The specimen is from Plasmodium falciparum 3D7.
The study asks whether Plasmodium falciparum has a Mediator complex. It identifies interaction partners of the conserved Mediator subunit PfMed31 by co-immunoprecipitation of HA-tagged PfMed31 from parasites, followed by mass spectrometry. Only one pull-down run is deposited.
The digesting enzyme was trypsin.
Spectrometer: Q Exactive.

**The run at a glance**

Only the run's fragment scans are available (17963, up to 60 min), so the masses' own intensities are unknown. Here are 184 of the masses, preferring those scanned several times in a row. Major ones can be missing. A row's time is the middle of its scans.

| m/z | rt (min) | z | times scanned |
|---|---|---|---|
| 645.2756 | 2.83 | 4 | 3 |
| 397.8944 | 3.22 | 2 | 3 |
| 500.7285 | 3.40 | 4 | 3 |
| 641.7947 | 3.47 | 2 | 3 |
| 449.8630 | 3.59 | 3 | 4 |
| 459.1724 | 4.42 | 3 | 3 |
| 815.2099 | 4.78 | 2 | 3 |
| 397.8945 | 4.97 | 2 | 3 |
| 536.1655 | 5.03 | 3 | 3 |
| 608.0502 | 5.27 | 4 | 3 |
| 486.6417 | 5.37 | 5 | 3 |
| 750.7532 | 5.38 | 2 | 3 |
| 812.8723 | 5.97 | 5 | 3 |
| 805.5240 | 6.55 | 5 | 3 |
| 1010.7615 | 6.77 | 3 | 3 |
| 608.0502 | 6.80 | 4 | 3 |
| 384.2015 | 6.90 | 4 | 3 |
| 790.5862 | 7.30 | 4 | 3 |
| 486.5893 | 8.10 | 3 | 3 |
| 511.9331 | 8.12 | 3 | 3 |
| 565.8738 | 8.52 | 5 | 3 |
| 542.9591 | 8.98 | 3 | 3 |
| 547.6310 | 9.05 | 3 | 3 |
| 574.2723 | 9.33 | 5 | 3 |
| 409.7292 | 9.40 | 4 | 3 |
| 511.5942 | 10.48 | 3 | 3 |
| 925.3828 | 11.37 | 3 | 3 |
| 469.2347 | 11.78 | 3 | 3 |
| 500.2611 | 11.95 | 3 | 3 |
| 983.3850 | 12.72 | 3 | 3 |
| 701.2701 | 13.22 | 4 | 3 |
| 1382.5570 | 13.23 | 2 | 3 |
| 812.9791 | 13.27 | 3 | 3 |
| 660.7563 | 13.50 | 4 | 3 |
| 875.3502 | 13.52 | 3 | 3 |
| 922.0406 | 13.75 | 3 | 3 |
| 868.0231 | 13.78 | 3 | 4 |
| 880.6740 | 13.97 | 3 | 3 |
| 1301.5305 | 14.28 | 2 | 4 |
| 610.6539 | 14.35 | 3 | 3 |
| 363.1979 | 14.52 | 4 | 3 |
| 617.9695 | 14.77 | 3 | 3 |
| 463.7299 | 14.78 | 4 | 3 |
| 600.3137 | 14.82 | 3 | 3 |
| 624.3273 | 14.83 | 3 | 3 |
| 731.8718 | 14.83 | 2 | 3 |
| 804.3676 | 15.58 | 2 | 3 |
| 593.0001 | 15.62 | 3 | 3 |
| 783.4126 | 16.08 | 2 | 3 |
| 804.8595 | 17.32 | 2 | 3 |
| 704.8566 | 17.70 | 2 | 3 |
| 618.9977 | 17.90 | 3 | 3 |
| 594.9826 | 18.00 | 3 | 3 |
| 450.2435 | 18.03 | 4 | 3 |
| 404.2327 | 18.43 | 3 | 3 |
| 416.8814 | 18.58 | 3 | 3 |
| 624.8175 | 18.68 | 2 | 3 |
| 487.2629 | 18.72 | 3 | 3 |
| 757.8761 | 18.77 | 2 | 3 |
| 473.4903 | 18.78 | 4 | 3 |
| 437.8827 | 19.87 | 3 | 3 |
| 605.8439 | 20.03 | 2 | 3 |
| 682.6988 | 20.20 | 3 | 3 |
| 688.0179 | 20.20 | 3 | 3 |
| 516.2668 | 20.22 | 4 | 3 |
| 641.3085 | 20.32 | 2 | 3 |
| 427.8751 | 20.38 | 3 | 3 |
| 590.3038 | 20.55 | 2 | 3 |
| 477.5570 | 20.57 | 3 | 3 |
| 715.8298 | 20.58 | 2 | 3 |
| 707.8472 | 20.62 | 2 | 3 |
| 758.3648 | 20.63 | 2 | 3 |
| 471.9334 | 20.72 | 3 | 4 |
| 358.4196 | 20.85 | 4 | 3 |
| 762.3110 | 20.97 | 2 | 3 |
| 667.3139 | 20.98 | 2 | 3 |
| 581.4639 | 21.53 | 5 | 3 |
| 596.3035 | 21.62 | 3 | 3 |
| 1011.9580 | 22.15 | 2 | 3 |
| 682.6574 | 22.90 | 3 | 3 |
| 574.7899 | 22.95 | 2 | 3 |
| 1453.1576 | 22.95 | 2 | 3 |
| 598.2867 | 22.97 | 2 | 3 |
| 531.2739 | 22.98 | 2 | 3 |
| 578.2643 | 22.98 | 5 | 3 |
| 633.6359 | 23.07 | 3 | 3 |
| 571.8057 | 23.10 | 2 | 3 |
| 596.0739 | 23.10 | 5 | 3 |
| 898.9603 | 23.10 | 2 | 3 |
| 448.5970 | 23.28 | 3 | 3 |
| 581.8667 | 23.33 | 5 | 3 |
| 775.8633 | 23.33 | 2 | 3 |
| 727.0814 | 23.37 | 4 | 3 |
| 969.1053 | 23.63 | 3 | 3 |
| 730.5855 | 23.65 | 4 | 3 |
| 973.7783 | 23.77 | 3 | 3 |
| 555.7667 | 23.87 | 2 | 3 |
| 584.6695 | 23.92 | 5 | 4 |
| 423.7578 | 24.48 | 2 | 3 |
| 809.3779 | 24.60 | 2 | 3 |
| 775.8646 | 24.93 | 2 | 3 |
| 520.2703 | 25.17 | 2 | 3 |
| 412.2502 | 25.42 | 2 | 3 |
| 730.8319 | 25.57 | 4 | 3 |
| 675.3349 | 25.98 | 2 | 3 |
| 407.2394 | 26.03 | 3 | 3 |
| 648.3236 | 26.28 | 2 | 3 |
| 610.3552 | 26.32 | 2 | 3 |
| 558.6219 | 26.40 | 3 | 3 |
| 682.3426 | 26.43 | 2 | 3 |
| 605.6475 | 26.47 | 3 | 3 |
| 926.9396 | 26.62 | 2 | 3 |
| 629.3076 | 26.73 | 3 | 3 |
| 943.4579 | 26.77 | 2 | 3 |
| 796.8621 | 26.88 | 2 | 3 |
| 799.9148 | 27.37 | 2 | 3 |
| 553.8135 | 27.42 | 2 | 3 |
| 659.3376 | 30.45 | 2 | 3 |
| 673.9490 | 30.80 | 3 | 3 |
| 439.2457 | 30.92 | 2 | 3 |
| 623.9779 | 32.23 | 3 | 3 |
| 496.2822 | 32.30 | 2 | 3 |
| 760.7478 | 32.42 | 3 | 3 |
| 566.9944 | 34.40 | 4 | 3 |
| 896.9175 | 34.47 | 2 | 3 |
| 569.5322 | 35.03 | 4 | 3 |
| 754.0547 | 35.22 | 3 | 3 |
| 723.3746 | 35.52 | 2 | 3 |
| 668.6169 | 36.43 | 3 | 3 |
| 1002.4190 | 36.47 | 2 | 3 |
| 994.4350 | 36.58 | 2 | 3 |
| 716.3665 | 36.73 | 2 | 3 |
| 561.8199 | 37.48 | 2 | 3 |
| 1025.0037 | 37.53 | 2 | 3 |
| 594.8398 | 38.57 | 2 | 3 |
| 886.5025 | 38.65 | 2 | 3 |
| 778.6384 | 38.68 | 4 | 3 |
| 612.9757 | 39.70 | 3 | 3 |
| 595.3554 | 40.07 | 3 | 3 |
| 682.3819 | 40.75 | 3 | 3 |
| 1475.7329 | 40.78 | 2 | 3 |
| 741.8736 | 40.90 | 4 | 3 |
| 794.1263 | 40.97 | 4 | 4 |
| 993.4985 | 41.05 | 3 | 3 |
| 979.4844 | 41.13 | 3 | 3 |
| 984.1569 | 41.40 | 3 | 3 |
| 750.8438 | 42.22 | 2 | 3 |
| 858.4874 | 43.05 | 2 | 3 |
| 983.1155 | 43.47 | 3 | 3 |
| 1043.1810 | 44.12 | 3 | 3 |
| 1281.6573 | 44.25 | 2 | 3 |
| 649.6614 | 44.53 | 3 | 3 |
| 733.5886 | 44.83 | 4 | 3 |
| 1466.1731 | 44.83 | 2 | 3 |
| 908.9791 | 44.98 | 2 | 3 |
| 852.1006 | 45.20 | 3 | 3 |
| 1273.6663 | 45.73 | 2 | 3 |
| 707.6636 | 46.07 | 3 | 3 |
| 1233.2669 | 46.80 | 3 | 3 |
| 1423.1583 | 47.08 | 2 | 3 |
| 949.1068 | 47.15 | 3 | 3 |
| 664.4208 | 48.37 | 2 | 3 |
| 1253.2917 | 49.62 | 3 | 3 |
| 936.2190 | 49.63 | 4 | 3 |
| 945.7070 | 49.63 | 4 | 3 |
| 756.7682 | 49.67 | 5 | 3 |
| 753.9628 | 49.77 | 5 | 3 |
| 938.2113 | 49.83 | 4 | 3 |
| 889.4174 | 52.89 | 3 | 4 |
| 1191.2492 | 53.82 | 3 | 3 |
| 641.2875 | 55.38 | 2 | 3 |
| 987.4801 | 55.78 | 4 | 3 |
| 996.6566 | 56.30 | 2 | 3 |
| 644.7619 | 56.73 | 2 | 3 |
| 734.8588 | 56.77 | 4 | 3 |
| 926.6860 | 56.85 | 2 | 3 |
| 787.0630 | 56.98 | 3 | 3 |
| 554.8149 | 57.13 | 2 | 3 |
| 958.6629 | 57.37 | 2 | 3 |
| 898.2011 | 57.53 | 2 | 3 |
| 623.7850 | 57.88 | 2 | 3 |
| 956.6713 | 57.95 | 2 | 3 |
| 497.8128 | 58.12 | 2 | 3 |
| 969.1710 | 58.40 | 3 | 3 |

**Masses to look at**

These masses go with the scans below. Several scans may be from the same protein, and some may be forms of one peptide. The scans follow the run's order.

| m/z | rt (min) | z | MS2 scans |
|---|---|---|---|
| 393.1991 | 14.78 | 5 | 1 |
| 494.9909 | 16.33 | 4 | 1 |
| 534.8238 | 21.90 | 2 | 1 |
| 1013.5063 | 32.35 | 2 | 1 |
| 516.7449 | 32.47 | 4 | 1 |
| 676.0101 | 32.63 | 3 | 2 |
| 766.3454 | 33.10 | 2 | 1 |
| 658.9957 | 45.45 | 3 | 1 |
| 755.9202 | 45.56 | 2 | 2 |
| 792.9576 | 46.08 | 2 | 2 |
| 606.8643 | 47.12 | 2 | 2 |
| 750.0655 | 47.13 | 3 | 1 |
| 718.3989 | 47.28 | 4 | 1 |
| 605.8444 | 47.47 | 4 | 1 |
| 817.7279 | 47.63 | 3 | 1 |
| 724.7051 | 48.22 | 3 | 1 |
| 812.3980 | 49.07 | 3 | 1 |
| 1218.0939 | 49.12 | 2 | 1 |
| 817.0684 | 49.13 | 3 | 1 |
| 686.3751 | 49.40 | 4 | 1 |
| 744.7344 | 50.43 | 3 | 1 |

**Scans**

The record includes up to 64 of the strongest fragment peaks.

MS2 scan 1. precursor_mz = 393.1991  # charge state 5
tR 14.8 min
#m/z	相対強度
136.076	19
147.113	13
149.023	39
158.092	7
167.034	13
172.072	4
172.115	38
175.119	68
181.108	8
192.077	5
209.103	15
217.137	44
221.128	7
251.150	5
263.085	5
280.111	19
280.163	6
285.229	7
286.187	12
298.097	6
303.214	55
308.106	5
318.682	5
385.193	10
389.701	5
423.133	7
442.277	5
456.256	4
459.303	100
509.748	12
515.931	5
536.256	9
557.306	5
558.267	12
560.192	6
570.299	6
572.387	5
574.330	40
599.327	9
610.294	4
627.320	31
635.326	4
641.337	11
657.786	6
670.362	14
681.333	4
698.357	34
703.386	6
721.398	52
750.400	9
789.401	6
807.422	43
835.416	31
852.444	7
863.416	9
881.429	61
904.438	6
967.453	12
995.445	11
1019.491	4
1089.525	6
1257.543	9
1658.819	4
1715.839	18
Plausible peptides: {"MLGNGRLEAHC[Carbamidomethyl]FDGVKR selected as M+2": 0.98}
From: Eukaryotic translation initiation factor 4C (PF3D7_1143400, Q8IHT2)
Ions assigned: y1-NH3+ (158.092); internal-GN (172.072); y1+ (175.119); internal-AH-CO (181.108); internal-AH (209.103); a2+ (217.137); internal-C[Carbamidomethyl]F-CO (280.111); y2-NH3+ (286.187); internal-HC[Carbamidomethyl] (298.097); y2+ (303.214); internal-C[Carbamidomethyl]F (308.106); internal-GNGR (385.193); internal-C[Carbamidomethyl]FD (423.133); y4-NH3+ (442.277); internal-GRLE (456.256); y4+ (459.303); y8++ (509.748); y9-H2O++ (536.256); y5-NH3+ (557.306); internal-HC[Carbamidomethyl]FD (560.192); y5+ (574.330); y6-H2O+ (703.386); y6+ (721.398); y7-H2O+ (863.416); y7+ (881.429); y9+ (1089.525); y14+ (1658.819); y15+ (1715.839)

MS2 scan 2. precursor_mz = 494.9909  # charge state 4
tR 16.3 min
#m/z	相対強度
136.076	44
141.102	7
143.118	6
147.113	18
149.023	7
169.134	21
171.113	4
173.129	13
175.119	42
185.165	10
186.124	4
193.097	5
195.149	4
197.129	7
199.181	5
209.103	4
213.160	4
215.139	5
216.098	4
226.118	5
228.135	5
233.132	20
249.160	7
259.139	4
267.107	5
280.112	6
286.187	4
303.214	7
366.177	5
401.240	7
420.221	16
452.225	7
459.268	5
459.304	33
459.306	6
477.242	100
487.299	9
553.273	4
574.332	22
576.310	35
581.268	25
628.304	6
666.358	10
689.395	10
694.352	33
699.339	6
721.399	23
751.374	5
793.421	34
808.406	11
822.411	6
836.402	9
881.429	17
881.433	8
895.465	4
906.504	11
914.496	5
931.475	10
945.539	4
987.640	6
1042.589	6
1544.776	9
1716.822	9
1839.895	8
Plausible peptides: {"M[Oxidation]LGN[Deamidated]GRLEAHC[Carbamidomethyl]FDGVKR": 0.50, "MLGN[Deamidated]GRLEAH[Oxidation]C[Carbamidomethyl]FDGVKR": 0.40}
The site of the modification is ambiguous.
From: Eukaryotic translation initiation factor 4C (PF3D7_1143400, Q8IHT2)
Ions assigned for the leading candidate: y1+ (175.119); b2-CH4SO+ (197.129); a2+ (233.132); y2-NH3+ (286.187); y2+ (303.214); b10+++ (366.177); y4+ (459.304); y5+ (574.332); y6+ (721.399); y7+ (881.429); b9-CH4SO+ (895.465); y13+ (1544.776); y15+ (1716.822)

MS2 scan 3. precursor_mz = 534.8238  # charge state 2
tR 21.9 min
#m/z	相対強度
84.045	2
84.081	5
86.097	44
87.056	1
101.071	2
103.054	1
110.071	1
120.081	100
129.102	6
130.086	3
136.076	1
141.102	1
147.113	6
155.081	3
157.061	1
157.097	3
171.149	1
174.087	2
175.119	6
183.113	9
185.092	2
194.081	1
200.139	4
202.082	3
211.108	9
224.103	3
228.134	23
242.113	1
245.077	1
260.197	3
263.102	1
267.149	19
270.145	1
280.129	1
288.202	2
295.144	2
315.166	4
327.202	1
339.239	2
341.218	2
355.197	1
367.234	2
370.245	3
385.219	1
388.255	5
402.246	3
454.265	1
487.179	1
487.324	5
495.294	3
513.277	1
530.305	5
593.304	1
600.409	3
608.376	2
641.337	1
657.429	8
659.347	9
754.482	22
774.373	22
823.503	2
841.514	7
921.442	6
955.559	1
Plausible peptides: {"LNSPGLVQLK": 0.99}
From: GTPase-activating protein, putative (PF3D7_1114200, Q8IIL9)
Ions assigned: immonium Q-NH3 (84.045); immonium K-NH3 (84.081); immonium L/I (86.097); immonium N (87.056); immonium Q (101.071); y1-H2O+ (129.102); y1-NH3+ (130.086); y1+ (147.113); a2+ (200.139); b2-NH3+ (211.108); internal-SPG-H2O (224.103); b2+ (228.134); internal-SPG (242.113); y2+ (260.197); b3+ (315.166); internal-LVQ (341.218); internal-SPGL (355.197); internal-PGLV (367.234); y3-H2O+ (370.245); y3+ (388.255); y4+ (487.324); internal-PGLVQ (495.294); y5+ (600.409); internal-PGLVQL (608.376); y6+ (657.429); y7+ (754.482); y8-H2O+ (823.503); y8+ (841.514); y9+ (955.559)
Likely also present: FFDEQNLR [z=2] - y1+ (175.119); y2+ (288.202); b2+ (295.144); y3+ (402.246); y4+ (530.305); y5+ (659.347); y6+ (774.373); y7+ (921.442)

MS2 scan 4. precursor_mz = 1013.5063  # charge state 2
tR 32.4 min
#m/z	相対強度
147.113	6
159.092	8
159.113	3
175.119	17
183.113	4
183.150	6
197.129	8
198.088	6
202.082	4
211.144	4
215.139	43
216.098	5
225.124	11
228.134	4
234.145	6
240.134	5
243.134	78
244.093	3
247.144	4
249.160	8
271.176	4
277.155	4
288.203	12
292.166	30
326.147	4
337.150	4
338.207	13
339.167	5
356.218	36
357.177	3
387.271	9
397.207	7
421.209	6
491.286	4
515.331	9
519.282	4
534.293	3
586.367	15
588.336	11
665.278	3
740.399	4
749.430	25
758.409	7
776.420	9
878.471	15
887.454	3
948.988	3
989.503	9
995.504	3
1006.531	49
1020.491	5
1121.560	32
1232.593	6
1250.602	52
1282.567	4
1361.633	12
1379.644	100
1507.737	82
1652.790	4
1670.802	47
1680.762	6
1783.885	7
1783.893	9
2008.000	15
Plausible peptides: {"ELLYKEEDQEYAQVLR": 0.99}
From: Eukaryotic translation initiation factor 4C (PF3D7_1143400, Q8IHT2)
Ions assigned: y1+ (175.119); a2+ (215.139); internal-DQ-CO (216.098); b2-H2O+ (225.124); internal-QV (228.134); b2+ (243.134); internal-DQ (244.093); internal-LY-CO (249.160); y2-NH3+ (271.176); internal-LY (277.155); y2+ (288.203); internal-YK (292.166); b3-H2O+ (338.207); b3+ (356.218); y3+ (387.271); internal-YKE (421.209); a4+ (491.286); y4+ (515.331); b4+ (519.282); internal-LYKE (534.293); y5+ (586.367); y6+ (749.430); b6-H2O+ (758.409); b6+ (776.420); y7+ (878.471); b7-H2O+ (887.454); y15++ (948.988); y8-NH3+ (989.503); y8+ (1006.531); b8+ (1020.491); y9+ (1121.560); y10-H2O+ (1232.593); y10+ (1250.602); y11-H2O+ (1361.633); y11+ (1379.644); y12+ (1507.737); y13-H2O+ (1652.790); y13+ (1670.802); y14+ (1783.885)

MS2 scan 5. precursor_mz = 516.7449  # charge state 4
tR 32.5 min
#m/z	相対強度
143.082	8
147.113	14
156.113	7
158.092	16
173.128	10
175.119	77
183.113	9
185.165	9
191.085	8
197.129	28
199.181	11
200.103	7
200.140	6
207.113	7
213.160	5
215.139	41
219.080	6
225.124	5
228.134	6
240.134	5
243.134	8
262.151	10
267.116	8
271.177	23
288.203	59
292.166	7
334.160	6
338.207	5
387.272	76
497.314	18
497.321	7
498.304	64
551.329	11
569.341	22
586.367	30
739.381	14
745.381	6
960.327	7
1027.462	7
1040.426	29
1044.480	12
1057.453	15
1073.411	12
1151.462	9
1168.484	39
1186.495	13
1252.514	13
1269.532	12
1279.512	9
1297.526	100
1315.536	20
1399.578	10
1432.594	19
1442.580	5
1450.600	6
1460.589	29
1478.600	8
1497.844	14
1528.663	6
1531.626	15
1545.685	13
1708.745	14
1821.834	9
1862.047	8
Relative to scan 4, this peptide measures about 37.95 Da heavier. Recurring here: scan 4's b2+, y1+, y2+, y3+ and y5+. Shifted by that mass: scan 4's y8+ to 1044.480, y12+ to 1545.685, y13+ to 1708.745, y14+ to 1821.834.
Plausible peptides: {"ELLYKEEDQEYAQVLR plus a calcium ion in place of two protons (+37.947 Da), site not determined": 0.90}
From: Eukaryotic translation initiation factor 4C (PF3D7_1143400, Q8IHT2)
Ions assigned: y1-NH3+ (158.092); y1+ (175.119); internal-VL-CO (185.165); internal-AQ (200.103); internal-QV-CO (200.140); internal-VL (213.160); a2+ (215.139); b2-H2O+ (225.124); internal-QV (228.134); b2+ (243.134); y2-NH3+ (271.177); y2+ (288.203); internal-YK (292.166); b3-H2O+ (338.207); y3+ (387.272); y4-H2O+ (497.321); y4-NH3+ (498.304); y5-NH3+ (569.341); y5+ (586.367); y8-NH3+ (1027.462); y8+ (1044.480); b10-H2O+ (1297.526); b10+ (1315.536); y11-H2O+ (1399.578); a11+ (1450.600); b11-H2O+ (1460.589); b11+ (1478.600); y12-NH3+ (1528.663); b12-H2O+ (1531.626); y12+ (1545.685); y13+ (1708.745); y14+ (1821.834)

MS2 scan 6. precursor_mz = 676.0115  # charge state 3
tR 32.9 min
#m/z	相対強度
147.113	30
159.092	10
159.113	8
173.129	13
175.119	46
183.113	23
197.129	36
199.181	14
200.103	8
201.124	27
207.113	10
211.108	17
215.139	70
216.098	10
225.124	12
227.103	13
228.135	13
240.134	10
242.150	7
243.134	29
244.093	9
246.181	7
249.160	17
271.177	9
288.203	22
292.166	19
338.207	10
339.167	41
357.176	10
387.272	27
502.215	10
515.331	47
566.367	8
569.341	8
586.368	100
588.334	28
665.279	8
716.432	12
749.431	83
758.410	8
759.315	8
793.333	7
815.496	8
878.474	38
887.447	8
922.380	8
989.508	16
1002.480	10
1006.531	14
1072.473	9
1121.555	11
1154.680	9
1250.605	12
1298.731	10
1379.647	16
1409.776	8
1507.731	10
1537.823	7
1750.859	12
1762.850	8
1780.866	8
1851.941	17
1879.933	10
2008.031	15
The same neutral mass as scan 4, at another charge. Recurring here: scan 4's y5+, y6+, y7+, y8+, y9+, y10+, y11+ and y12+.
Plausible peptides: {"ELLYKEEDQEYAQVLR": 0.99}
From: Eukaryotic translation initiation factor 4C (PF3D7_1143400, Q8IHT2)
Ions assigned: y1+ (175.119); internal-AQ (200.103); a2+ (215.139); internal-DQ-CO (216.098); b2-H2O+ (225.124); internal-QV (228.135); b2+ (243.134); internal-DQ (244.093); y2-NH3+ (271.177); y2+ (288.203); internal-YK (292.166); b3-H2O+ (338.207); y3+ (387.272); internal-KEED (502.215); y4+ (515.331); y5-NH3+ (569.341); y5+ (586.368); y6+ (749.431); b6-H2O+ (758.410); y7+ (878.474); b7-H2O+ (887.447); y8-NH3+ (989.508); b8-H2O+ (1002.480); y8+ (1006.531); y9+ (1121.555); y10+ (1250.605); y11+ (1379.647); y12+ (1507.731); y15-NH3+ (1879.933)

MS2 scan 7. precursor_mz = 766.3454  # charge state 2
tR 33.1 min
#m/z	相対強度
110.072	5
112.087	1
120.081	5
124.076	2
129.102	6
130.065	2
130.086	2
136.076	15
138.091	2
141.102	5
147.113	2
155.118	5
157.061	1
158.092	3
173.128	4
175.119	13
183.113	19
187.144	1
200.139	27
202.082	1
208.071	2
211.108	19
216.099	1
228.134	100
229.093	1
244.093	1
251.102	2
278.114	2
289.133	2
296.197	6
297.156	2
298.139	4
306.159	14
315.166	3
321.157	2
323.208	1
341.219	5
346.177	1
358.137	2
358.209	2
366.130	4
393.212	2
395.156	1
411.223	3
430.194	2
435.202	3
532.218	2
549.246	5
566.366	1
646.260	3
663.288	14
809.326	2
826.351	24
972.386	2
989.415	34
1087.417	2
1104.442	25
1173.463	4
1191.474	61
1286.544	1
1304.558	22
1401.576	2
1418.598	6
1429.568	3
Plausible peptides: {"INISDYYNNEMR": 0.99}
From: GTPase-activating protein, putative (PF3D7_1114200, Q8IIL9)
Ions assigned: immonium R-NH3 (112.087); immonium Y (136.076); y1-NH3+ (158.092); y1+ (175.119); a2+ (200.139); b2-NH3+ (211.108); internal-NE-CO (216.099); b2+ (228.134); internal-NN (229.093); internal-NE (244.093); internal-YN (278.114); y2-NH3+ (289.133); internal-NIS-H2O (297.156); y2+ (306.159); internal-NIS (315.166); b3-H2O+ (323.208); b3+ (341.219); internal-NNE (358.137); internal-SDY (366.130); b4-NH3+ (411.223); internal-NISD (430.194); y3+ (435.202); y4-NH3+ (532.218); y4+ (549.246); y5-NH3+ (646.260); y5+ (663.288); y6-NH3+ (809.326); y6+ (826.351); y7-NH3+ (972.386); y7+ (989.415); y8-NH3+ (1087.417); y8+ (1104.442); y9-H2O+ (1173.463); y9+ (1191.474); y10-H2O+ (1286.544); y10+ (1304.558); y11-NH3+ (1401.576); y11+ (1418.598)

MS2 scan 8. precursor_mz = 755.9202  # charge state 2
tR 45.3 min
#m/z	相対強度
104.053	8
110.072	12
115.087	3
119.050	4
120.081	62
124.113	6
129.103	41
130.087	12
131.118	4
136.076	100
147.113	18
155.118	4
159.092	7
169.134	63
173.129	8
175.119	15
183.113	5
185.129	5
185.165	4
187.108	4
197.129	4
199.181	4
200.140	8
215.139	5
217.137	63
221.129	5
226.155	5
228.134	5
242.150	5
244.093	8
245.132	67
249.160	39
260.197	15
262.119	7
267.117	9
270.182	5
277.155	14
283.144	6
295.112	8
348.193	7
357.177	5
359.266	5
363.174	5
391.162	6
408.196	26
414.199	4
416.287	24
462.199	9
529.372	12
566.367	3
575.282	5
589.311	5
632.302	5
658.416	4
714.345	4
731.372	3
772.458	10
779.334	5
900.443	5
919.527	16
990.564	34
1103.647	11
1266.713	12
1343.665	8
Plausible peptides: {"LMYIAFNEIGVLK": 0.99}
From: GTPase-activating protein, putative (PF3D7_1114200, Q8IIL9)
Ions assigned: immonium M (104.053); immonium F (120.081); y1-H2O+ (129.103); y1-NH3+ (130.087); immonium Y (136.076); y1+ (147.113); internal-IA (185.129); a2+ (217.137); internal-NE (244.093); b2+ (245.132); internal-YI-CO (249.160); y2+ (260.197); internal-FN (262.119); internal-MY-CO (267.117); internal-IGV (270.182); internal-YI (277.155); internal-MY (295.112); internal-YIA (348.193); internal-NEI (357.177); y3+ (359.266); internal-FNE (391.162); b3+ (408.196); internal-NEIG (414.199); y4+ (416.287); internal-AFNE (462.199); y5+ (529.372); y6+ (658.416); y7+ (772.458); y8+ (919.527); y9+ (990.564); y10+ (1103.647); y11+ (1266.713)

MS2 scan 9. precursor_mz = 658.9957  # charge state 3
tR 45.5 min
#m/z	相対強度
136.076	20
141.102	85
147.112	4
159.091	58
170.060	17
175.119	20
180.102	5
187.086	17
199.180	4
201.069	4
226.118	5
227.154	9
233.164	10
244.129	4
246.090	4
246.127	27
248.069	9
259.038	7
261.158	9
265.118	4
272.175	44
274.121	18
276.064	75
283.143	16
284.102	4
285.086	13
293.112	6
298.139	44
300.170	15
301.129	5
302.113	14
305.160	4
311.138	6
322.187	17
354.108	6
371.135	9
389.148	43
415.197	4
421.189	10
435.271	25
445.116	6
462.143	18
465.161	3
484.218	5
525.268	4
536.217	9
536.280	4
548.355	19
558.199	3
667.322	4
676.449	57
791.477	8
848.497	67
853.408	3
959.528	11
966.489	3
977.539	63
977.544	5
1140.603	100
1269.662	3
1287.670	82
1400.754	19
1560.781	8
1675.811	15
Plausible peptides: {"IWDC[Carbamidomethyl]LFYEGDKIIFR": 0.90, "WIDC[Carbamidomethyl]LFYEGDKIIFR": 0.10}
The order of two neighbouring residues is in doubt.
From: GTPase-activating protein, putative (PF3D7_1114200, Q8IIL9)
Ions assigned for the leading candidate: immonium Y (136.076); immonium W (159.091); y1+ (175.119); internal-LF-CO (233.164); internal-DK (244.129); internal-C[Carbamidomethyl]L-CO (246.127); internal-DC[Carbamidomethyl]-CO (248.069); internal-LF (261.158); internal-YE-CO (265.118); a2+ (272.175); internal-C[Carbamidomethyl]L (274.121); internal-DC[Carbamidomethyl] (276.064); internal-FY-CO (283.143); internal-YE (293.112); b2+ (300.170); internal-WD (302.113); y2-NH3+ (305.160); internal-FY (311.138); y2+ (322.187); internal-DC[Carbamidomethyl]L (389.148); b3+ (415.197); internal-C[Carbamidomethyl]LF (421.189); y3+ (435.271); internal-WDC[Carbamidomethyl] (462.143); internal-YEGD (465.161); internal-DC[Carbamidomethyl]LF (536.217); y4+ (548.355); y5+ (676.449); y6+ (791.477); y7+ (848.497); y8-H2O+ (959.528); y8+ (977.539); y9+ (1140.603); y10-H2O+ (1269.662); y10+ (1287.670); y11+ (1400.754); y12+ (1560.781); y13+ (1675.811)

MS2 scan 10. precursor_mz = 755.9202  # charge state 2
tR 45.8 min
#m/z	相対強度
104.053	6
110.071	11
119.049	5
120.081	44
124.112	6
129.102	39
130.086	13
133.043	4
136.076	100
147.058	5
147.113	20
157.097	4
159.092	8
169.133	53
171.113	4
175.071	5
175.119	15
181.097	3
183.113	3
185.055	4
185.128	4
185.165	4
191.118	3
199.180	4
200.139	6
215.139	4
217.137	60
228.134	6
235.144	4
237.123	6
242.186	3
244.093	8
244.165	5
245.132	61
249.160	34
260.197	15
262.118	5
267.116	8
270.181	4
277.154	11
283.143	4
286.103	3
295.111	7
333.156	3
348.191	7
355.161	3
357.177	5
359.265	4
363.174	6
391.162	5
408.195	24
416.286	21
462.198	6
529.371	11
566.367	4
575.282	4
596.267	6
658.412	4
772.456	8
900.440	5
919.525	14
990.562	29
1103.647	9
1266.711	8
Same precursor as scan 8. The peaks in common include scan 8's y4+, y5+, y6+, y7+, y8+, y9+, y10+ and y11+.
Plausible peptides: {"LMYIAFNEIGVLK": 0.99}
From: GTPase-activating protein, putative (PF3D7_1114200, Q8IIL9)
Ions assigned: immonium M (104.053); immonium F (120.081); y1-H2O+ (129.102); y1-NH3+ (130.086); immonium Y (136.076); y1+ (147.113); internal-GV (157.097); internal-IG (171.113); internal-IA (185.128); a2+ (217.137); y2-H2O+ (242.186); internal-NE (244.093); b2+ (245.132); internal-YI-CO (249.160); y2+ (260.197); internal-FN (262.118); internal-MY-CO (267.116); internal-IGV (270.181); internal-YI (277.154); internal-MY (295.111); internal-AFN (333.156); internal-YIA (348.191); internal-NEI (357.177); y3+ (359.265); internal-FNE (391.162); b3+ (408.195); y4+ (416.286); internal-AFNE (462.198); y5+ (529.371); y6+ (658.412); y7+ (772.456); y8+ (919.525); y9+ (990.562); y10+ (1103.647); y11+ (1266.711)

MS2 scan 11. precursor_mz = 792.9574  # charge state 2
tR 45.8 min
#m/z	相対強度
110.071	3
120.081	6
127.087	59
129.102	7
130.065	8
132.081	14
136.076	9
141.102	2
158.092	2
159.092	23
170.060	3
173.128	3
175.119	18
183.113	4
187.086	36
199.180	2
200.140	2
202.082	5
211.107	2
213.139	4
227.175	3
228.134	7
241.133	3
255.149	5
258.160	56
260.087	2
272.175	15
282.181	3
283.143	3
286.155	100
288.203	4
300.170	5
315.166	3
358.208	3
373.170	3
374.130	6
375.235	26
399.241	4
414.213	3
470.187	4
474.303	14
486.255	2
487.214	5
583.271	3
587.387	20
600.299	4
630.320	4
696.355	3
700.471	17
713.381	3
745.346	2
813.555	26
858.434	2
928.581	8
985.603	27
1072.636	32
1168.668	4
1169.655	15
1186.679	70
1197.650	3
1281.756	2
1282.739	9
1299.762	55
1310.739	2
Plausible peptides: {"VWINSGDIILVSLR": 0.99}
From: Eukaryotic translation initiation factor 4C (PF3D7_1143400, Q8IHT2)
Ions assigned: y1-NH3+ (158.092); immonium W (159.092); y1+ (175.119); internal-II-CO (199.180); internal-IN-CO (200.140); internal-NS (202.082); internal-II (227.175); internal-IN (228.134); a2+ (258.160); internal-SGD (260.087); internal-WI-CO (272.175); b2+ (286.155); y2+ (288.203); internal-WI (300.170); internal-INS (315.166); y3-NH3+ (358.208); internal-SGDI (373.170); internal-NSGD (374.130); y3+ (375.235); b3+ (399.241); internal-WIN (414.213); y4+ (474.303); y5+ (587.387); y6+ (700.471); y7+ (813.555); y8+ (928.581); y9+ (985.603); y10+ (1072.636); y11-H2O+ (1168.668); y11-NH3+ (1169.655); y11+ (1186.679); y12-H2O+ (1281.756); y12-NH3+ (1282.739); y12+ (1299.762)

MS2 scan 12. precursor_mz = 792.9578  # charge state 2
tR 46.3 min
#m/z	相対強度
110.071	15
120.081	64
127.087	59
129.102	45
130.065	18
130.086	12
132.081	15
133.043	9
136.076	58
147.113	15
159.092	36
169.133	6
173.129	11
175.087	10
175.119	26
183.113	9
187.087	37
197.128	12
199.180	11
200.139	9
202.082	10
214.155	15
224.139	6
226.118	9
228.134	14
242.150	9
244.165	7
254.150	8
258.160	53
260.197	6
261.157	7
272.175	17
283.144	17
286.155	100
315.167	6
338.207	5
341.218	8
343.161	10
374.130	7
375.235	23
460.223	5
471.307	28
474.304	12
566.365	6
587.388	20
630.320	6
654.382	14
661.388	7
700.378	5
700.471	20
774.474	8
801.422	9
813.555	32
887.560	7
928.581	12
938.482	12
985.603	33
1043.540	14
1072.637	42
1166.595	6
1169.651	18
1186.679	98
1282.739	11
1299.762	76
Same precursor as scan 11. Shared peaks include that scan's y5+, y6+, y7+, y8+, y9+, y10+, y11+ and y12+.
Plausible peptides: {"VWINSGDIILVSLR": 0.99}
From: Eukaryotic translation initiation factor 4C (PF3D7_1143400, Q8IHT2)
Ions assigned: immonium W (159.092); y1+ (175.119); internal-IN-CO (200.139); internal-NS (202.082); internal-IN (228.134); a2+ (258.160); b2+ (286.155); internal-INS (315.167); internal-NSGD (374.130); y3+ (375.235); y4+ (474.304); y5+ (587.388); y6+ (700.471); y7+ (813.555); y8+ (928.581); y9+ (985.603); y10+ (1072.637); y11-NH3+ (1169.651); y11+ (1186.679); y12-NH3+ (1282.739); y12+ (1299.762)

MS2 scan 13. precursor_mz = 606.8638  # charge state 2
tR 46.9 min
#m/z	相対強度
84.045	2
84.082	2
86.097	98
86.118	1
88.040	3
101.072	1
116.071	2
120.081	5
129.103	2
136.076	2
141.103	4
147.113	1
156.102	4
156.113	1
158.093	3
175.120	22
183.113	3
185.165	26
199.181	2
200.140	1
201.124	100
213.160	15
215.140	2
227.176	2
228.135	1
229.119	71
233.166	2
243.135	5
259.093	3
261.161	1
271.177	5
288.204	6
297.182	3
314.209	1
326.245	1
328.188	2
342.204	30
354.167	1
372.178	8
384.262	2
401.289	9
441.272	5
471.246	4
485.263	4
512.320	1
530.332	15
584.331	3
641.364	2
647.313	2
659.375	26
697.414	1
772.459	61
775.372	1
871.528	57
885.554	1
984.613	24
Plausible peptides: {"DIIVIEELIR": 0.99}
From: GTPase-activating protein, putative (PF3D7_1114200, Q8IIL9)
Ions assigned: immonium E-H2O (84.045); immonium L/I (86.097); a1+ (88.040); y1-NH3+ (158.093); y1+ (175.120); internal-IV-CO (185.165); internal-II-CO (199.181); a2+ (201.124); internal-IV (213.160); internal-IE-CO (215.140); internal-II (227.176); b2+ (229.119); internal-IE (243.135); internal-EE (259.093); y2-NH3+ (271.177); y2+ (288.204); a3+ (314.209); internal-IIV (326.245); b3+ (342.204); internal-IEE-H2O (354.167); internal-IEE (372.178); y3-NH3+ (384.262); y3+ (401.289); b4+ (441.272); internal-VIEE (471.246); internal-IEEL (485.263); y4-H2O+ (512.320); y4+ (530.332); y5-H2O+ (641.364); y5+ (659.375); y6+ (772.459); y7+ (871.528); y8+ (984.613)

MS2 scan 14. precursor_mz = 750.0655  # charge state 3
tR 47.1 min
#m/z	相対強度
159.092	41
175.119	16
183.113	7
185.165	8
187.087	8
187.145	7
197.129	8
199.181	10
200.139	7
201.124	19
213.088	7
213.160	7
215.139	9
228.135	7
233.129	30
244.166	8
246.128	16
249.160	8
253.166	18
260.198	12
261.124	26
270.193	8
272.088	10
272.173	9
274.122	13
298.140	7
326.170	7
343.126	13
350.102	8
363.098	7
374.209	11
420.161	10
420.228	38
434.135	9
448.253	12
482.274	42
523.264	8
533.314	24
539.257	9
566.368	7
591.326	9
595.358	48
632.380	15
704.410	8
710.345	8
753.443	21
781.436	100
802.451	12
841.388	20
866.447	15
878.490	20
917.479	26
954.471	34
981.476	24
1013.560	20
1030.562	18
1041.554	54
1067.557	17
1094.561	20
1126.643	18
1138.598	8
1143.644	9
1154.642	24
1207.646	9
Plausible peptides: {"LRPDIWPYLLDSM[Oxidation]VLC[Carbamidomethyl]LK": 0.99}
From: GTPase-activating protein, putative (PF3D7_1114200, Q8IIL9)
Ions assigned: immonium W (159.092); b3-H2O++ (175.119); internal-VL-CO (185.165); internal-PD (213.088); internal-VL (213.160); b4-NH3++ (233.129); internal-LC[Carbamidomethyl]-CO (246.128); b2-NH3+ (253.166); y2+ (260.198); internal-PY (261.124); b2+ (270.193); internal-LC[Carbamidomethyl] (274.122); internal-PDI (326.170); internal-DSM[Oxidation] (350.102); internal-PYL (374.209); y3+ (420.228); b4+ (482.274); y4+ (533.314); b5+ (595.358); y5+ (632.380); a6+ (753.443); b6+ (781.436); y7-CH4SO+ (802.451); y7+ (866.447); b7+ (878.490); y8-CH4SO+ (917.479); y8+ (981.476); a8+ (1013.560); y9-CH4SO+ (1030.562); b8+ (1041.554); y9+ (1094.561); a9+ (1126.643); y10-CH4SO+ (1143.644); b9+ (1154.642); y10+ (1207.646)

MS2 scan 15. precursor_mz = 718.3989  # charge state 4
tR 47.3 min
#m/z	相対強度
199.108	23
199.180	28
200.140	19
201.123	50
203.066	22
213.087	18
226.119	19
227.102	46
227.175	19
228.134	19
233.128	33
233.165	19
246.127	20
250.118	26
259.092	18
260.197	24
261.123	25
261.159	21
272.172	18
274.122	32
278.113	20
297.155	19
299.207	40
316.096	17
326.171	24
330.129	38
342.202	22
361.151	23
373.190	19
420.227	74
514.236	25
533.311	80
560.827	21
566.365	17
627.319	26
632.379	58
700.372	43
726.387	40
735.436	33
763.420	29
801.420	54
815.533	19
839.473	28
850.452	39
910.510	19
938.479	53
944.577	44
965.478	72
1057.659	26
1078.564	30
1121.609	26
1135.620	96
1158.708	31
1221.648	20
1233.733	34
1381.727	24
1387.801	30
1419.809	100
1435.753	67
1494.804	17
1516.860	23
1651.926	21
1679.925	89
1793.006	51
Against scan 14, the neutral mass is about 622.39 Da heavier. The peaks in common include scan 14's y2+, y3+, y4+ and y5+.
Plausible peptides: {"KGIPDKLRPDIWPYLLDSMVLC[Carbamidomethyl]LK": 0.99}
From: GTPase-activating protein, putative (PF3D7_1114200, Q8IIL9)
Ions assigned: y2+ (260.197); b3+ (299.207); internal-IPD (326.171); internal-LLD (342.202); internal-VLC[Carbamidomethyl] (373.190); y3+ (420.227); y4+ (533.311); b10++ (560.827); y5+ (632.379); y12++ (726.387); b7-NH3+ (735.436); y6+ (763.420); y7+ (850.452); y8+ (965.478); y9+ (1078.564); b11+ (1233.733); b12+ (1419.809); b13+ (1516.860); a14+ (1651.926); b14+ (1679.925); b15+ (1793.006)

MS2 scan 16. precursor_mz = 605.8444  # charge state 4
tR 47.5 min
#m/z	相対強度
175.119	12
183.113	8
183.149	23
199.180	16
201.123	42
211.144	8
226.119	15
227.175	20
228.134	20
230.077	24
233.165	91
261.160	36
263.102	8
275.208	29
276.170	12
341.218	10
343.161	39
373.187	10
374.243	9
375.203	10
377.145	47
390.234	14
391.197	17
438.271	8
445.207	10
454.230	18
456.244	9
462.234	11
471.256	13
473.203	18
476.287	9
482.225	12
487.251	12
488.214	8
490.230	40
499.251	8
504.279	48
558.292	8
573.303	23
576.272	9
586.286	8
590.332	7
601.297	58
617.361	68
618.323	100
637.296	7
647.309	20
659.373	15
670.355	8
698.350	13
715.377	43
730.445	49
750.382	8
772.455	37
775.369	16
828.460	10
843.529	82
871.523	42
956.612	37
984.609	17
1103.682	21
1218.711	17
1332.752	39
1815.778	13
Plausible peptides: {"FKDINPLFINDFILILNDKK": 0.99}
From: Rhoptry-associated protein 2 (PF3D7_0501600, Q8I484)
Ions assigned: internal-PL-CO (183.149); internal-IL-CO (199.180); internal-PL (211.144); internal-IL (227.175); internal-IN (228.134); internal-ND (230.077); internal-LF-CO (233.165); internal-LF (261.160); internal-DF (263.102); y2+ (275.208); b2+ (276.170); internal-ILN (341.218); internal-DIN (343.161); b3-H2O+ (373.187); internal-LFI (374.243); internal-FIN (375.203); internal-NDF (377.145); y3+ (390.234); b3+ (391.197); internal-INPL (438.271); internal-ILND (456.244); internal-KDIN (471.256); a4+ (476.287); b4-NH3+ (487.251); internal-FIND (490.230); b4+ (504.279); a5+ (590.332); b5-NH3+ (601.297); y5+ (617.361); b5+ (618.323); b6-NH3+ (698.350); b6+ (715.377); y6+ (730.445); b7+ (828.460); y7+ (843.529); y8+ (956.612); y9+ (1103.682); y10+ (1218.711); y11+ (1332.752)

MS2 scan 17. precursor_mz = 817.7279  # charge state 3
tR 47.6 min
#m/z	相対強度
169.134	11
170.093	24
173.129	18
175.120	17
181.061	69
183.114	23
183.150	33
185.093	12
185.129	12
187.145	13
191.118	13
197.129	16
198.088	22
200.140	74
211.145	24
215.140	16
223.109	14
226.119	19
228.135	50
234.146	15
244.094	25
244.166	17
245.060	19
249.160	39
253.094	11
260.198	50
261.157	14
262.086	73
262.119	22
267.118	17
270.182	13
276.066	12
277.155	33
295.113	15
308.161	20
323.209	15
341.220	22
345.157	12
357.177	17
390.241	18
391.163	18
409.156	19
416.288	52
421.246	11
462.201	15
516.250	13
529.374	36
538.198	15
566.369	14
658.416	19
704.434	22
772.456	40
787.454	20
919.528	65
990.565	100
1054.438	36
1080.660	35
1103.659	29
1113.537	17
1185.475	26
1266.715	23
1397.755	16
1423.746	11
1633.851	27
Against scan 8, this peptide measures about 940.34 Da heavier. Recurring here: scan 8's y4+, y5+, y6+, y7+, y8+, y9+, y10+ and y11+. Shifted by that mass: that scan's b2+ to 1185.475 (b9+ here).
Plausible peptides: {"NM[Oxidation]FEC[Carbamidomethyl]DKLMYIAFNEIGVLK": 0.99}
From: GTPase-activating protein, putative (PF3D7_1114200, Q8IIL9)
Ions assigned: b2-CH4SO+ (198.088); b2-NH3+ (245.060); y2+ (260.198); b2+ (262.086); internal-IGV (270.182); b3-CH4SO+ (345.157); internal-NEI (357.177); internal-FNE (391.163); b3+ (409.156); y4+ (416.288); internal-AFNE (462.201); y5+ (529.374); b4+ (538.198); y6+ (658.416); y7+ (772.456); y8+ (919.528); y9+ (990.565); b8+ (1054.438); y10+ (1103.659); b9+ (1185.475); y11+ (1266.715); y12+ (1397.755)

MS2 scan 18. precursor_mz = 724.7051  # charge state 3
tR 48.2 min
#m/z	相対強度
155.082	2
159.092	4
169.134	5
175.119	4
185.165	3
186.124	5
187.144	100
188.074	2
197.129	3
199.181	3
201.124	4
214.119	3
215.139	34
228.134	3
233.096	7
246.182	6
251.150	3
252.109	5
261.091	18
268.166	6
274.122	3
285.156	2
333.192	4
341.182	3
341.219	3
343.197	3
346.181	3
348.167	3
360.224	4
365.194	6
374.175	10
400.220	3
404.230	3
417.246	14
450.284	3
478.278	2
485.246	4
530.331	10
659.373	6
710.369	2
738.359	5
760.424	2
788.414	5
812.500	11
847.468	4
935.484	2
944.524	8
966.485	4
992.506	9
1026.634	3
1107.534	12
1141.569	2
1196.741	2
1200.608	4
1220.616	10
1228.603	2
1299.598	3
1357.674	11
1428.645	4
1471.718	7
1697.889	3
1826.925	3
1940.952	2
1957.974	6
Plausible peptides: {"TLMELLNHLDGFEELGNVK": 0.99}
From: 26S protease regulatory subunit 10B, putative (PF3D7_1306400, Q8IEQ1)
Ions assigned: internal-NV-CO (186.124); a2+ (187.144); b2-H2O+ (197.129); internal-NV (214.119); b2+ (215.139); internal-LN (228.134); internal-ME-CO (233.096); y2+ (246.182); internal-HL (251.150); internal-NH (252.109); internal-ME (261.091); internal-LGN (285.156); internal-LLN (341.219); y3-NH3+ (343.197); b3+ (346.181); y3+ (360.224); internal-LNH (365.194); internal-LME (374.175); y4-NH3+ (400.220); y4+ (417.246); internal-LLNH (478.278); y5+ (530.331); y6+ (659.373); y7+ (788.414); y8+ (935.484); y9+ (992.506); y10+ (1107.534); y11+ (1220.616); y12+ (1357.674); y13+ (1471.718); y15+ (1697.889); y16+ (1826.925); y17-NH3+ (1940.952); y17+ (1957.974)

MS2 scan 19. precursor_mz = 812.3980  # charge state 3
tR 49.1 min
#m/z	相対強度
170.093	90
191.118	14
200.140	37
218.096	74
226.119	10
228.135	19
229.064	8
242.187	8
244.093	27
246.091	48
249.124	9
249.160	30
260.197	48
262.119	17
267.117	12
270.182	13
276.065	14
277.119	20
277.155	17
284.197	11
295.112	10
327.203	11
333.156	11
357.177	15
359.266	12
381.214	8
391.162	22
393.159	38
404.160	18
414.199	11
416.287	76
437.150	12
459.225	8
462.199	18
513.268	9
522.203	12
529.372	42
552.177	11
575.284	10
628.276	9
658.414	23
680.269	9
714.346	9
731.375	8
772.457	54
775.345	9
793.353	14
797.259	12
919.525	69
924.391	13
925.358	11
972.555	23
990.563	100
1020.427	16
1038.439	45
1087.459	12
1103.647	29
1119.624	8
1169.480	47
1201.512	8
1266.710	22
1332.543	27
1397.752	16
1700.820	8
Relative to scan 17, this peptide measures about 15.99 Da lighter. The peaks in common include scan 17's y5+, y6+, y7+, y8+, y9+, y10+, y11+ and y12+. Shifted by that mass: scan 17's b2+ to 246.091, b3+ to 393.159, b4+ to 522.203, b8+ to 1038.439, b9+ to 1169.480.
Plausible peptides: {"NMFEC[Carbamidomethyl]DKLMYIAFNEIGVLK": 0.99}
From: GTPase-activating protein, putative (PF3D7_1114200, Q8IIL9)
Ions assigned: a2+ (218.096); b2-NH3+ (229.064); y2-H2O+ (242.187); internal-NE (244.093); b2+ (246.091); internal-FE-CO (249.124); internal-YI-CO (249.160); y2+ (260.197); internal-FN (262.119); internal-MY-CO (267.117); internal-IGV (270.182); internal-C[Carbamidomethyl]D (276.065); internal-FE (277.119); internal-YI (277.155); internal-MY (295.112); internal-AFN (333.156); internal-NEI (357.177); y3+ (359.266); internal-FNE (391.162); b3+ (393.159); internal-C[Carbamidomethyl]DK (404.160); internal-NEIG (414.199); y4+ (416.287); internal-FEC[Carbamidomethyl] (437.150); internal-AFNE (462.199); b4+ (522.203); y5+ (529.372); internal-FEC[Carbamidomethyl]D (552.177); y6+ (658.414); y7+ (772.457); b6+ (797.259); y8+ (919.525); b7+ (925.358); y9-H2O+ (972.555); y9+ (990.563); b8-H2O+ (1020.427); b8+ (1038.439); y10+ (1103.647); b9+ (1169.480); y11+ (1266.710); b10+ (1332.543); y12+ (1397.752)

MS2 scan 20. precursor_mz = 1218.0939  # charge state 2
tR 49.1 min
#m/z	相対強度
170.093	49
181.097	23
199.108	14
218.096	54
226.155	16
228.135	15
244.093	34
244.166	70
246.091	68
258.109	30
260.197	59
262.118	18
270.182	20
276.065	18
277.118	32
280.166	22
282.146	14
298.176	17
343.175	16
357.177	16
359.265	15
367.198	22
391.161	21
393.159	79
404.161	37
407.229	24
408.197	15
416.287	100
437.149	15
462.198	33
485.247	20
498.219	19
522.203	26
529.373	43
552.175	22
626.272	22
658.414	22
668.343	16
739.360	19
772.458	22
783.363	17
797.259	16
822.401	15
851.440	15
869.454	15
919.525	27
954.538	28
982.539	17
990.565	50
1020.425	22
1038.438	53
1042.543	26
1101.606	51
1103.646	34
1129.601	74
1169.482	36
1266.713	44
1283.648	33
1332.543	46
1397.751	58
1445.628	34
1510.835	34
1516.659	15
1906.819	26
The same neutral mass as scan 19, in a different charge state and at about the same time. Recurring here: that scan's y5+, y6+, y7+, y8+, y9+, y10+, y11+ and y12+.
Plausible peptides: {"NMFEC[Carbamidomethyl]DKLMYIAFNEIGVLK": 0.99}
From: GTPase-activating protein, putative (PF3D7_1114200, Q8IIL9)
Ions assigned: a2+ (218.096); internal-NE (244.093); b2+ (246.091); y2+ (260.197); internal-FN (262.118); internal-IGV (270.182); internal-C[Carbamidomethyl]D (276.065); internal-FE (277.118); internal-NEI (357.177); y3+ (359.265); internal-FNE (391.161); b3+ (393.159); internal-C[Carbamidomethyl]DK (404.161); internal-LMY (408.197); y4+ (416.287); internal-FEC[Carbamidomethyl] (437.149); internal-AFNE (462.198); b4+ (522.203); y5+ (529.373); internal-FEC[Carbamidomethyl]D (552.175); y6+ (658.414); y7+ (772.458); b6+ (797.259); y8+ (919.525); y9+ (990.565); b8-H2O+ (1020.425); b8+ (1038.438); y10+ (1103.646); b9+ (1169.482); y11+ (1266.713); b10+ (1332.543); y12+ (1397.751); b11+ (1445.628); y13+ (1510.835); b12+ (1516.659); b15+ (1906.819)

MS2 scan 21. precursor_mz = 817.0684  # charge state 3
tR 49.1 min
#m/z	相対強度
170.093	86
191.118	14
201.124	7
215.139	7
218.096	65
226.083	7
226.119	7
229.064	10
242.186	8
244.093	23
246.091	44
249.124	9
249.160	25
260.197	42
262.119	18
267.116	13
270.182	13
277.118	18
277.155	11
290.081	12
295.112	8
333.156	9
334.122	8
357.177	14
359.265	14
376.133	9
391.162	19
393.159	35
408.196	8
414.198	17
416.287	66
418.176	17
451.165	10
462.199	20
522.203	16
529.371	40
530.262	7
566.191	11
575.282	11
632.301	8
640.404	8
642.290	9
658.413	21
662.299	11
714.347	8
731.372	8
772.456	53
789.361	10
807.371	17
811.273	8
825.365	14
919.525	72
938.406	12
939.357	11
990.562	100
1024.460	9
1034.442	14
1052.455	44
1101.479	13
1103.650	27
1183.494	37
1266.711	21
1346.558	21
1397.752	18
Relative to scan 20, the neutral mass is about 14.01 Da heavier. The peaks in common include scan 20's y5+, y6+, y7+, y8+, y9+, y10+, y11+ and y12+. Moved by the same mass: scan 20's b6+ to 811.273, b8+ to 1052.455, b9+ to 1183.494, b10+ to 1346.558.
Plausible peptides: {"NMFEC[Propionamide]DKLMYIAFNEIGVLK": 0.70}
From: GTPase-activating protein, putative (PF3D7_1114200, Q8IIL9), if the peptide is right
Ions assigned: a2+ (218.096); internal-NE-H2O (226.083); b2-NH3+ (229.064); y2-H2O+ (242.186); internal-NE (244.093); b2+ (246.091); internal-FE-CO (249.124); internal-YI-CO (249.160); y2+ (260.197); internal-FN (262.119); internal-MY-CO (267.116); internal-IGV (270.182); internal-FE (277.118); internal-YI (277.155); internal-C[Propionamide]D (290.081); internal-MY (295.112); internal-AFN (333.156); internal-NEI (357.177); y3+ (359.265); b3-NH3+ (376.133); internal-FNE (391.162); b3+ (393.159); internal-LMY (408.196); internal-NEIG (414.198); y4+ (416.287); internal-C[Propionamide]DK (418.176); internal-FEC[Propionamide] (451.165); internal-AFNE (462.199); b4+ (522.203); y5+ (529.371); internal-FEC[Propionamide]D (566.191); y6-H2O+ (640.404); y6+ (658.413); y7+ (772.456); b6+ (811.273); y8+ (919.525); y9+ (990.562); a8+ (1024.460); b8-H2O+ (1034.442); b8+ (1052.455); y10+ (1103.650); b9+ (1183.494); y11+ (1266.711); b10+ (1346.558); y12+ (1397.752)

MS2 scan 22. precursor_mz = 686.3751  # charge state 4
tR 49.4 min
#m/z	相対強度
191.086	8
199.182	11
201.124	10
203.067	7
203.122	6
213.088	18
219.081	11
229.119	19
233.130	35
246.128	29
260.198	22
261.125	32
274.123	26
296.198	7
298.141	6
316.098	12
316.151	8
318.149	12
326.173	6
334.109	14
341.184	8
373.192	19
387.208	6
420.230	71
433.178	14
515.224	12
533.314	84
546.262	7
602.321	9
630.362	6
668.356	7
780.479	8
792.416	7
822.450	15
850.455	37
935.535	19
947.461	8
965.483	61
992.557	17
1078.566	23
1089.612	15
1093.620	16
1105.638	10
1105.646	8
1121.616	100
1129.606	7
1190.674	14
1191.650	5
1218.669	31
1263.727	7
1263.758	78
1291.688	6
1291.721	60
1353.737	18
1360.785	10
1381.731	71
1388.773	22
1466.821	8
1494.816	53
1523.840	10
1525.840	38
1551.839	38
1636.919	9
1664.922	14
Against scan 15, the neutral mass is about 128.10 Da lighter. The peaks in common include scan 15's y2+, y3+, y4+, y7+, y8+ and y9+. Shifted by that mass: that scan's b11+ to 1105.638 (b10+ here), b12+ to 1291.721 (b11+ here), b13+ to 1388.773 (b12+ here), b14+ to 1551.839 (b13+ here), b15+ to 1664.922 (b14+ here).
Plausible peptides: {"GIPDKLRPDIWPYLLDSMVLC[Carbamidomethyl]LK": 0.99}
From: GTPase-activating protein, putative (PF3D7_1114200, Q8IIL9)
Ions assigned: y2+ (260.198); internal-LDS-H2O (298.141); internal-DSM-H2O (316.098); internal-LDS (316.151); internal-SMV (318.149); internal-IPD (326.173); internal-DSM (334.109); internal-PDK (341.184); internal-VLC[Carbamidomethyl] (373.192); internal-LC[Carbamidomethyl]L (387.208); y3+ (420.230); internal-DSMV (433.178); y4+ (533.314); internal-PYLLD (602.321); b7+ (780.479); y7+ (850.455); y8+ (965.483); b9+ (992.557); y9+ (1078.566); b10+ (1105.638); y10+ (1191.650); a11+ (1263.727); b11+ (1291.721); a12+ (1360.785); b12+ (1388.773); a13+ (1523.840); b13+ (1551.839); a14+ (1636.919); b14+ (1664.922)

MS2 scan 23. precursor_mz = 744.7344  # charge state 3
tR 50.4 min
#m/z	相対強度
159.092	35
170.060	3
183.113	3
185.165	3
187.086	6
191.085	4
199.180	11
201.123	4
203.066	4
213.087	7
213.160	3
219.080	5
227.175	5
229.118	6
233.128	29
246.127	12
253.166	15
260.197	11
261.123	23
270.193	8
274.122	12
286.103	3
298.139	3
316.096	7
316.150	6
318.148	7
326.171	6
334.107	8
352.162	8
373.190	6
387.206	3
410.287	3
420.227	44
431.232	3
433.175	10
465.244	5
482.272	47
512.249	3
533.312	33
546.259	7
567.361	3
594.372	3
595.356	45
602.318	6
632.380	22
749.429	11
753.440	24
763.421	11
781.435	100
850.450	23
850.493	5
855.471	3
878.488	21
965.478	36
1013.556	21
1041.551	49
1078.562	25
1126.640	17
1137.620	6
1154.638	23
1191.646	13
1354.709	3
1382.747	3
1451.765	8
Compared with scan 14, the neutral mass is about 15.99 Da lighter. Recurring here: that scan's b6+, b7+, b8+, b9+, y2+, y3+, y4+ and y5+. Moved by the same mass: scan 14's y7+ to 850.450, y8+ to 965.478, y9+ to 1078.562, y10+ to 1191.646.
Plausible peptides: {"LRPDIWPYLLDSMVLC[Carbamidomethyl]LK": 0.99}
From: GTPase-activating protein, putative (PF3D7_1114200, Q8IIL9)
Ions assigned: immonium W (159.092); internal-VL-CO (185.165); internal-SM-CO (191.085); internal-LL-CO (199.180); internal-DI-CO (201.123); internal-DS (203.066); internal-PD (213.087); internal-VL (213.160); internal-SM (219.080); internal-LL (227.175); internal-DI (229.118); b4-NH3++ (233.128); internal-LC[Carbamidomethyl]-CO (246.127); b2-NH3+ (253.166); y2+ (260.197); internal-PY (261.123); b2+ (270.193); internal-LC[Carbamidomethyl] (274.122); internal-LDS-H2O (298.139); internal-DSM-H2O (316.096); internal-LDS (316.150); internal-SMV (318.148); internal-PDI (326.171); internal-DSM (334.107); internal-VLC[Carbamidomethyl] (373.190); internal-LC[Carbamidomethyl]L (387.206); y3+ (420.227); b7-NH3++ (431.232); internal-DSMV (433.175); b4-NH3+ (465.244); b4+ (482.272); internal-PDIW (512.249); y4+ (533.312); a5+ (567.361); b5+ (595.356); internal-PYLLD (602.318); y5+ (632.380); a6+ (753.440); y6+ (763.421); b6+ (781.435); y7+ (850.450); a7+ (850.493); b7+ (878.488); y8+ (965.478); a8+ (1013.556); b8+ (1041.551); y9+ (1078.562); a9+ (1126.640); b9+ (1154.638); y10+ (1191.646); y11+ (1354.709); b11+ (1382.747); y12+ (1451.765)

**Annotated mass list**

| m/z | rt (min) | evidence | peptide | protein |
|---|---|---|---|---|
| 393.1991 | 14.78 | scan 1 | MLGNGRLEAHC[Carbamidomethyl]FDGVKR selected as M+2 | Eukaryotic translation initiation factor 4C (Q8IHT2) |
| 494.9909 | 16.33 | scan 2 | M[Oxidation]LGN[Deamidated]GRLEAHC[Carbamidomethyl]FDGVKR (site uncertain) | Eukaryotic translation initiation factor 4C (Q8IHT2) |
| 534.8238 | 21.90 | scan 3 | LNSPGLVQLK | GTPase-activating protein, putative (Q8IIL9) |
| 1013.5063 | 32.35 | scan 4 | ELLYKEEDQEYAQVLR | Eukaryotic translation initiation factor 4C (Q8IHT2) |
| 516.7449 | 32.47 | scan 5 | ELLYKEEDQEYAQVLR and a calcium ion in place of two protons (+37.947 Da), position not fixed by the fragments | Eukaryotic translation initiation factor 4C (Q8IHT2) |
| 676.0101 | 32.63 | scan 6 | ELLYKEEDQEYAQVLR | Eukaryotic translation initiation factor 4C (Q8IHT2) |
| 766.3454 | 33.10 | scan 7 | INISDYYNNEMR | GTPase-activating protein, putative (Q8IIL9) |
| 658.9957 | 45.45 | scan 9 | IWDC[Carbamidomethyl]LFYEGDKIIFR | GTPase-activating protein, putative (Q8IIL9) |
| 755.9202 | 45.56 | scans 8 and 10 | LMYIAFNEIGVLK | GTPase-activating protein, putative (Q8IIL9) |
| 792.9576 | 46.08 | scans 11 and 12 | VWINSGDIILVSLR | Eukaryotic translation initiation factor 4C (Q8IHT2) |
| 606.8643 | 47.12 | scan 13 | DIIVIEELIR | GTPase-activating protein, putative (Q8IIL9) |
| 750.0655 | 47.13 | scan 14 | LRPDIWPYLLDSM[Oxidation]VLC[Carbamidomethyl]LK | GTPase-activating protein, putative (Q8IIL9) |
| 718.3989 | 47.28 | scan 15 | KGIPDKLRPDIWPYLLDSMVLC[Carbamidomethyl]LK | GTPase-activating protein, putative (Q8IIL9) |
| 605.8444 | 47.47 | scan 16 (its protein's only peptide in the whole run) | FKDINPLFINDFILILNDKK | Rhoptry-associated protein 2 (Q8I484) (rests on one peptide) |
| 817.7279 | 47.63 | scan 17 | NM[Oxidation]FEC[Carbamidomethyl]DKLMYIAFNEIGVLK | GTPase-activating protein, putative (Q8IIL9) |
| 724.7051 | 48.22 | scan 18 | TLMELLNHLDGFEELGNVK | 26S protease regulatory subunit 10B, putative (Q8IEQ1) |
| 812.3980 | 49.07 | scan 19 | NMFEC[Carbamidomethyl]DKLMYIAFNEIGVLK | GTPase-activating protein, putative (Q8IIL9) |
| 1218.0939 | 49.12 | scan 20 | NMFEC[Carbamidomethyl]DKLMYIAFNEIGVLK | GTPase-activating protein, putative (Q8IIL9) |
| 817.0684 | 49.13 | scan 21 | NMFEC[Propionamide]DKLMYIAFNEIGVLK (uncertain) | GTPase-activating protein, putative (Q8IIL9), if the peptide is right |
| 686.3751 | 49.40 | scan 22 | GIPDKLRPDIWPYLLDSMVLC[Carbamidomethyl]LK | GTPase-activating protein, putative (Q8IIL9) |
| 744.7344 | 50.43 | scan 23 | LRPDIWPYLLDSMVLC[Carbamidomethyl]LK | GTPase-activating protein, putative (Q8IIL9) |

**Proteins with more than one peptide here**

- Scans 1, 2, 4, 5, 6, 11 and 12: 3 peptides of Eukaryotic translation initiation factor 4C (PF3D7_1143400, Q8IHT2). These scans cover residues 25-57 and 69-82 of its 155 residues.
- Scans 3, 7, 8, 9, 10, 13, 14, 15, 17, 19, 20, 22 and 23: 9 peptides of GTPase-activating protein, putative (PF3D7_1114200, Q8IIL9). These scans cover residues 101-124, 161-170, 222-233, 238-247, 288-302 and 334-353 of its 373 residues. Scan 21 may belong here too.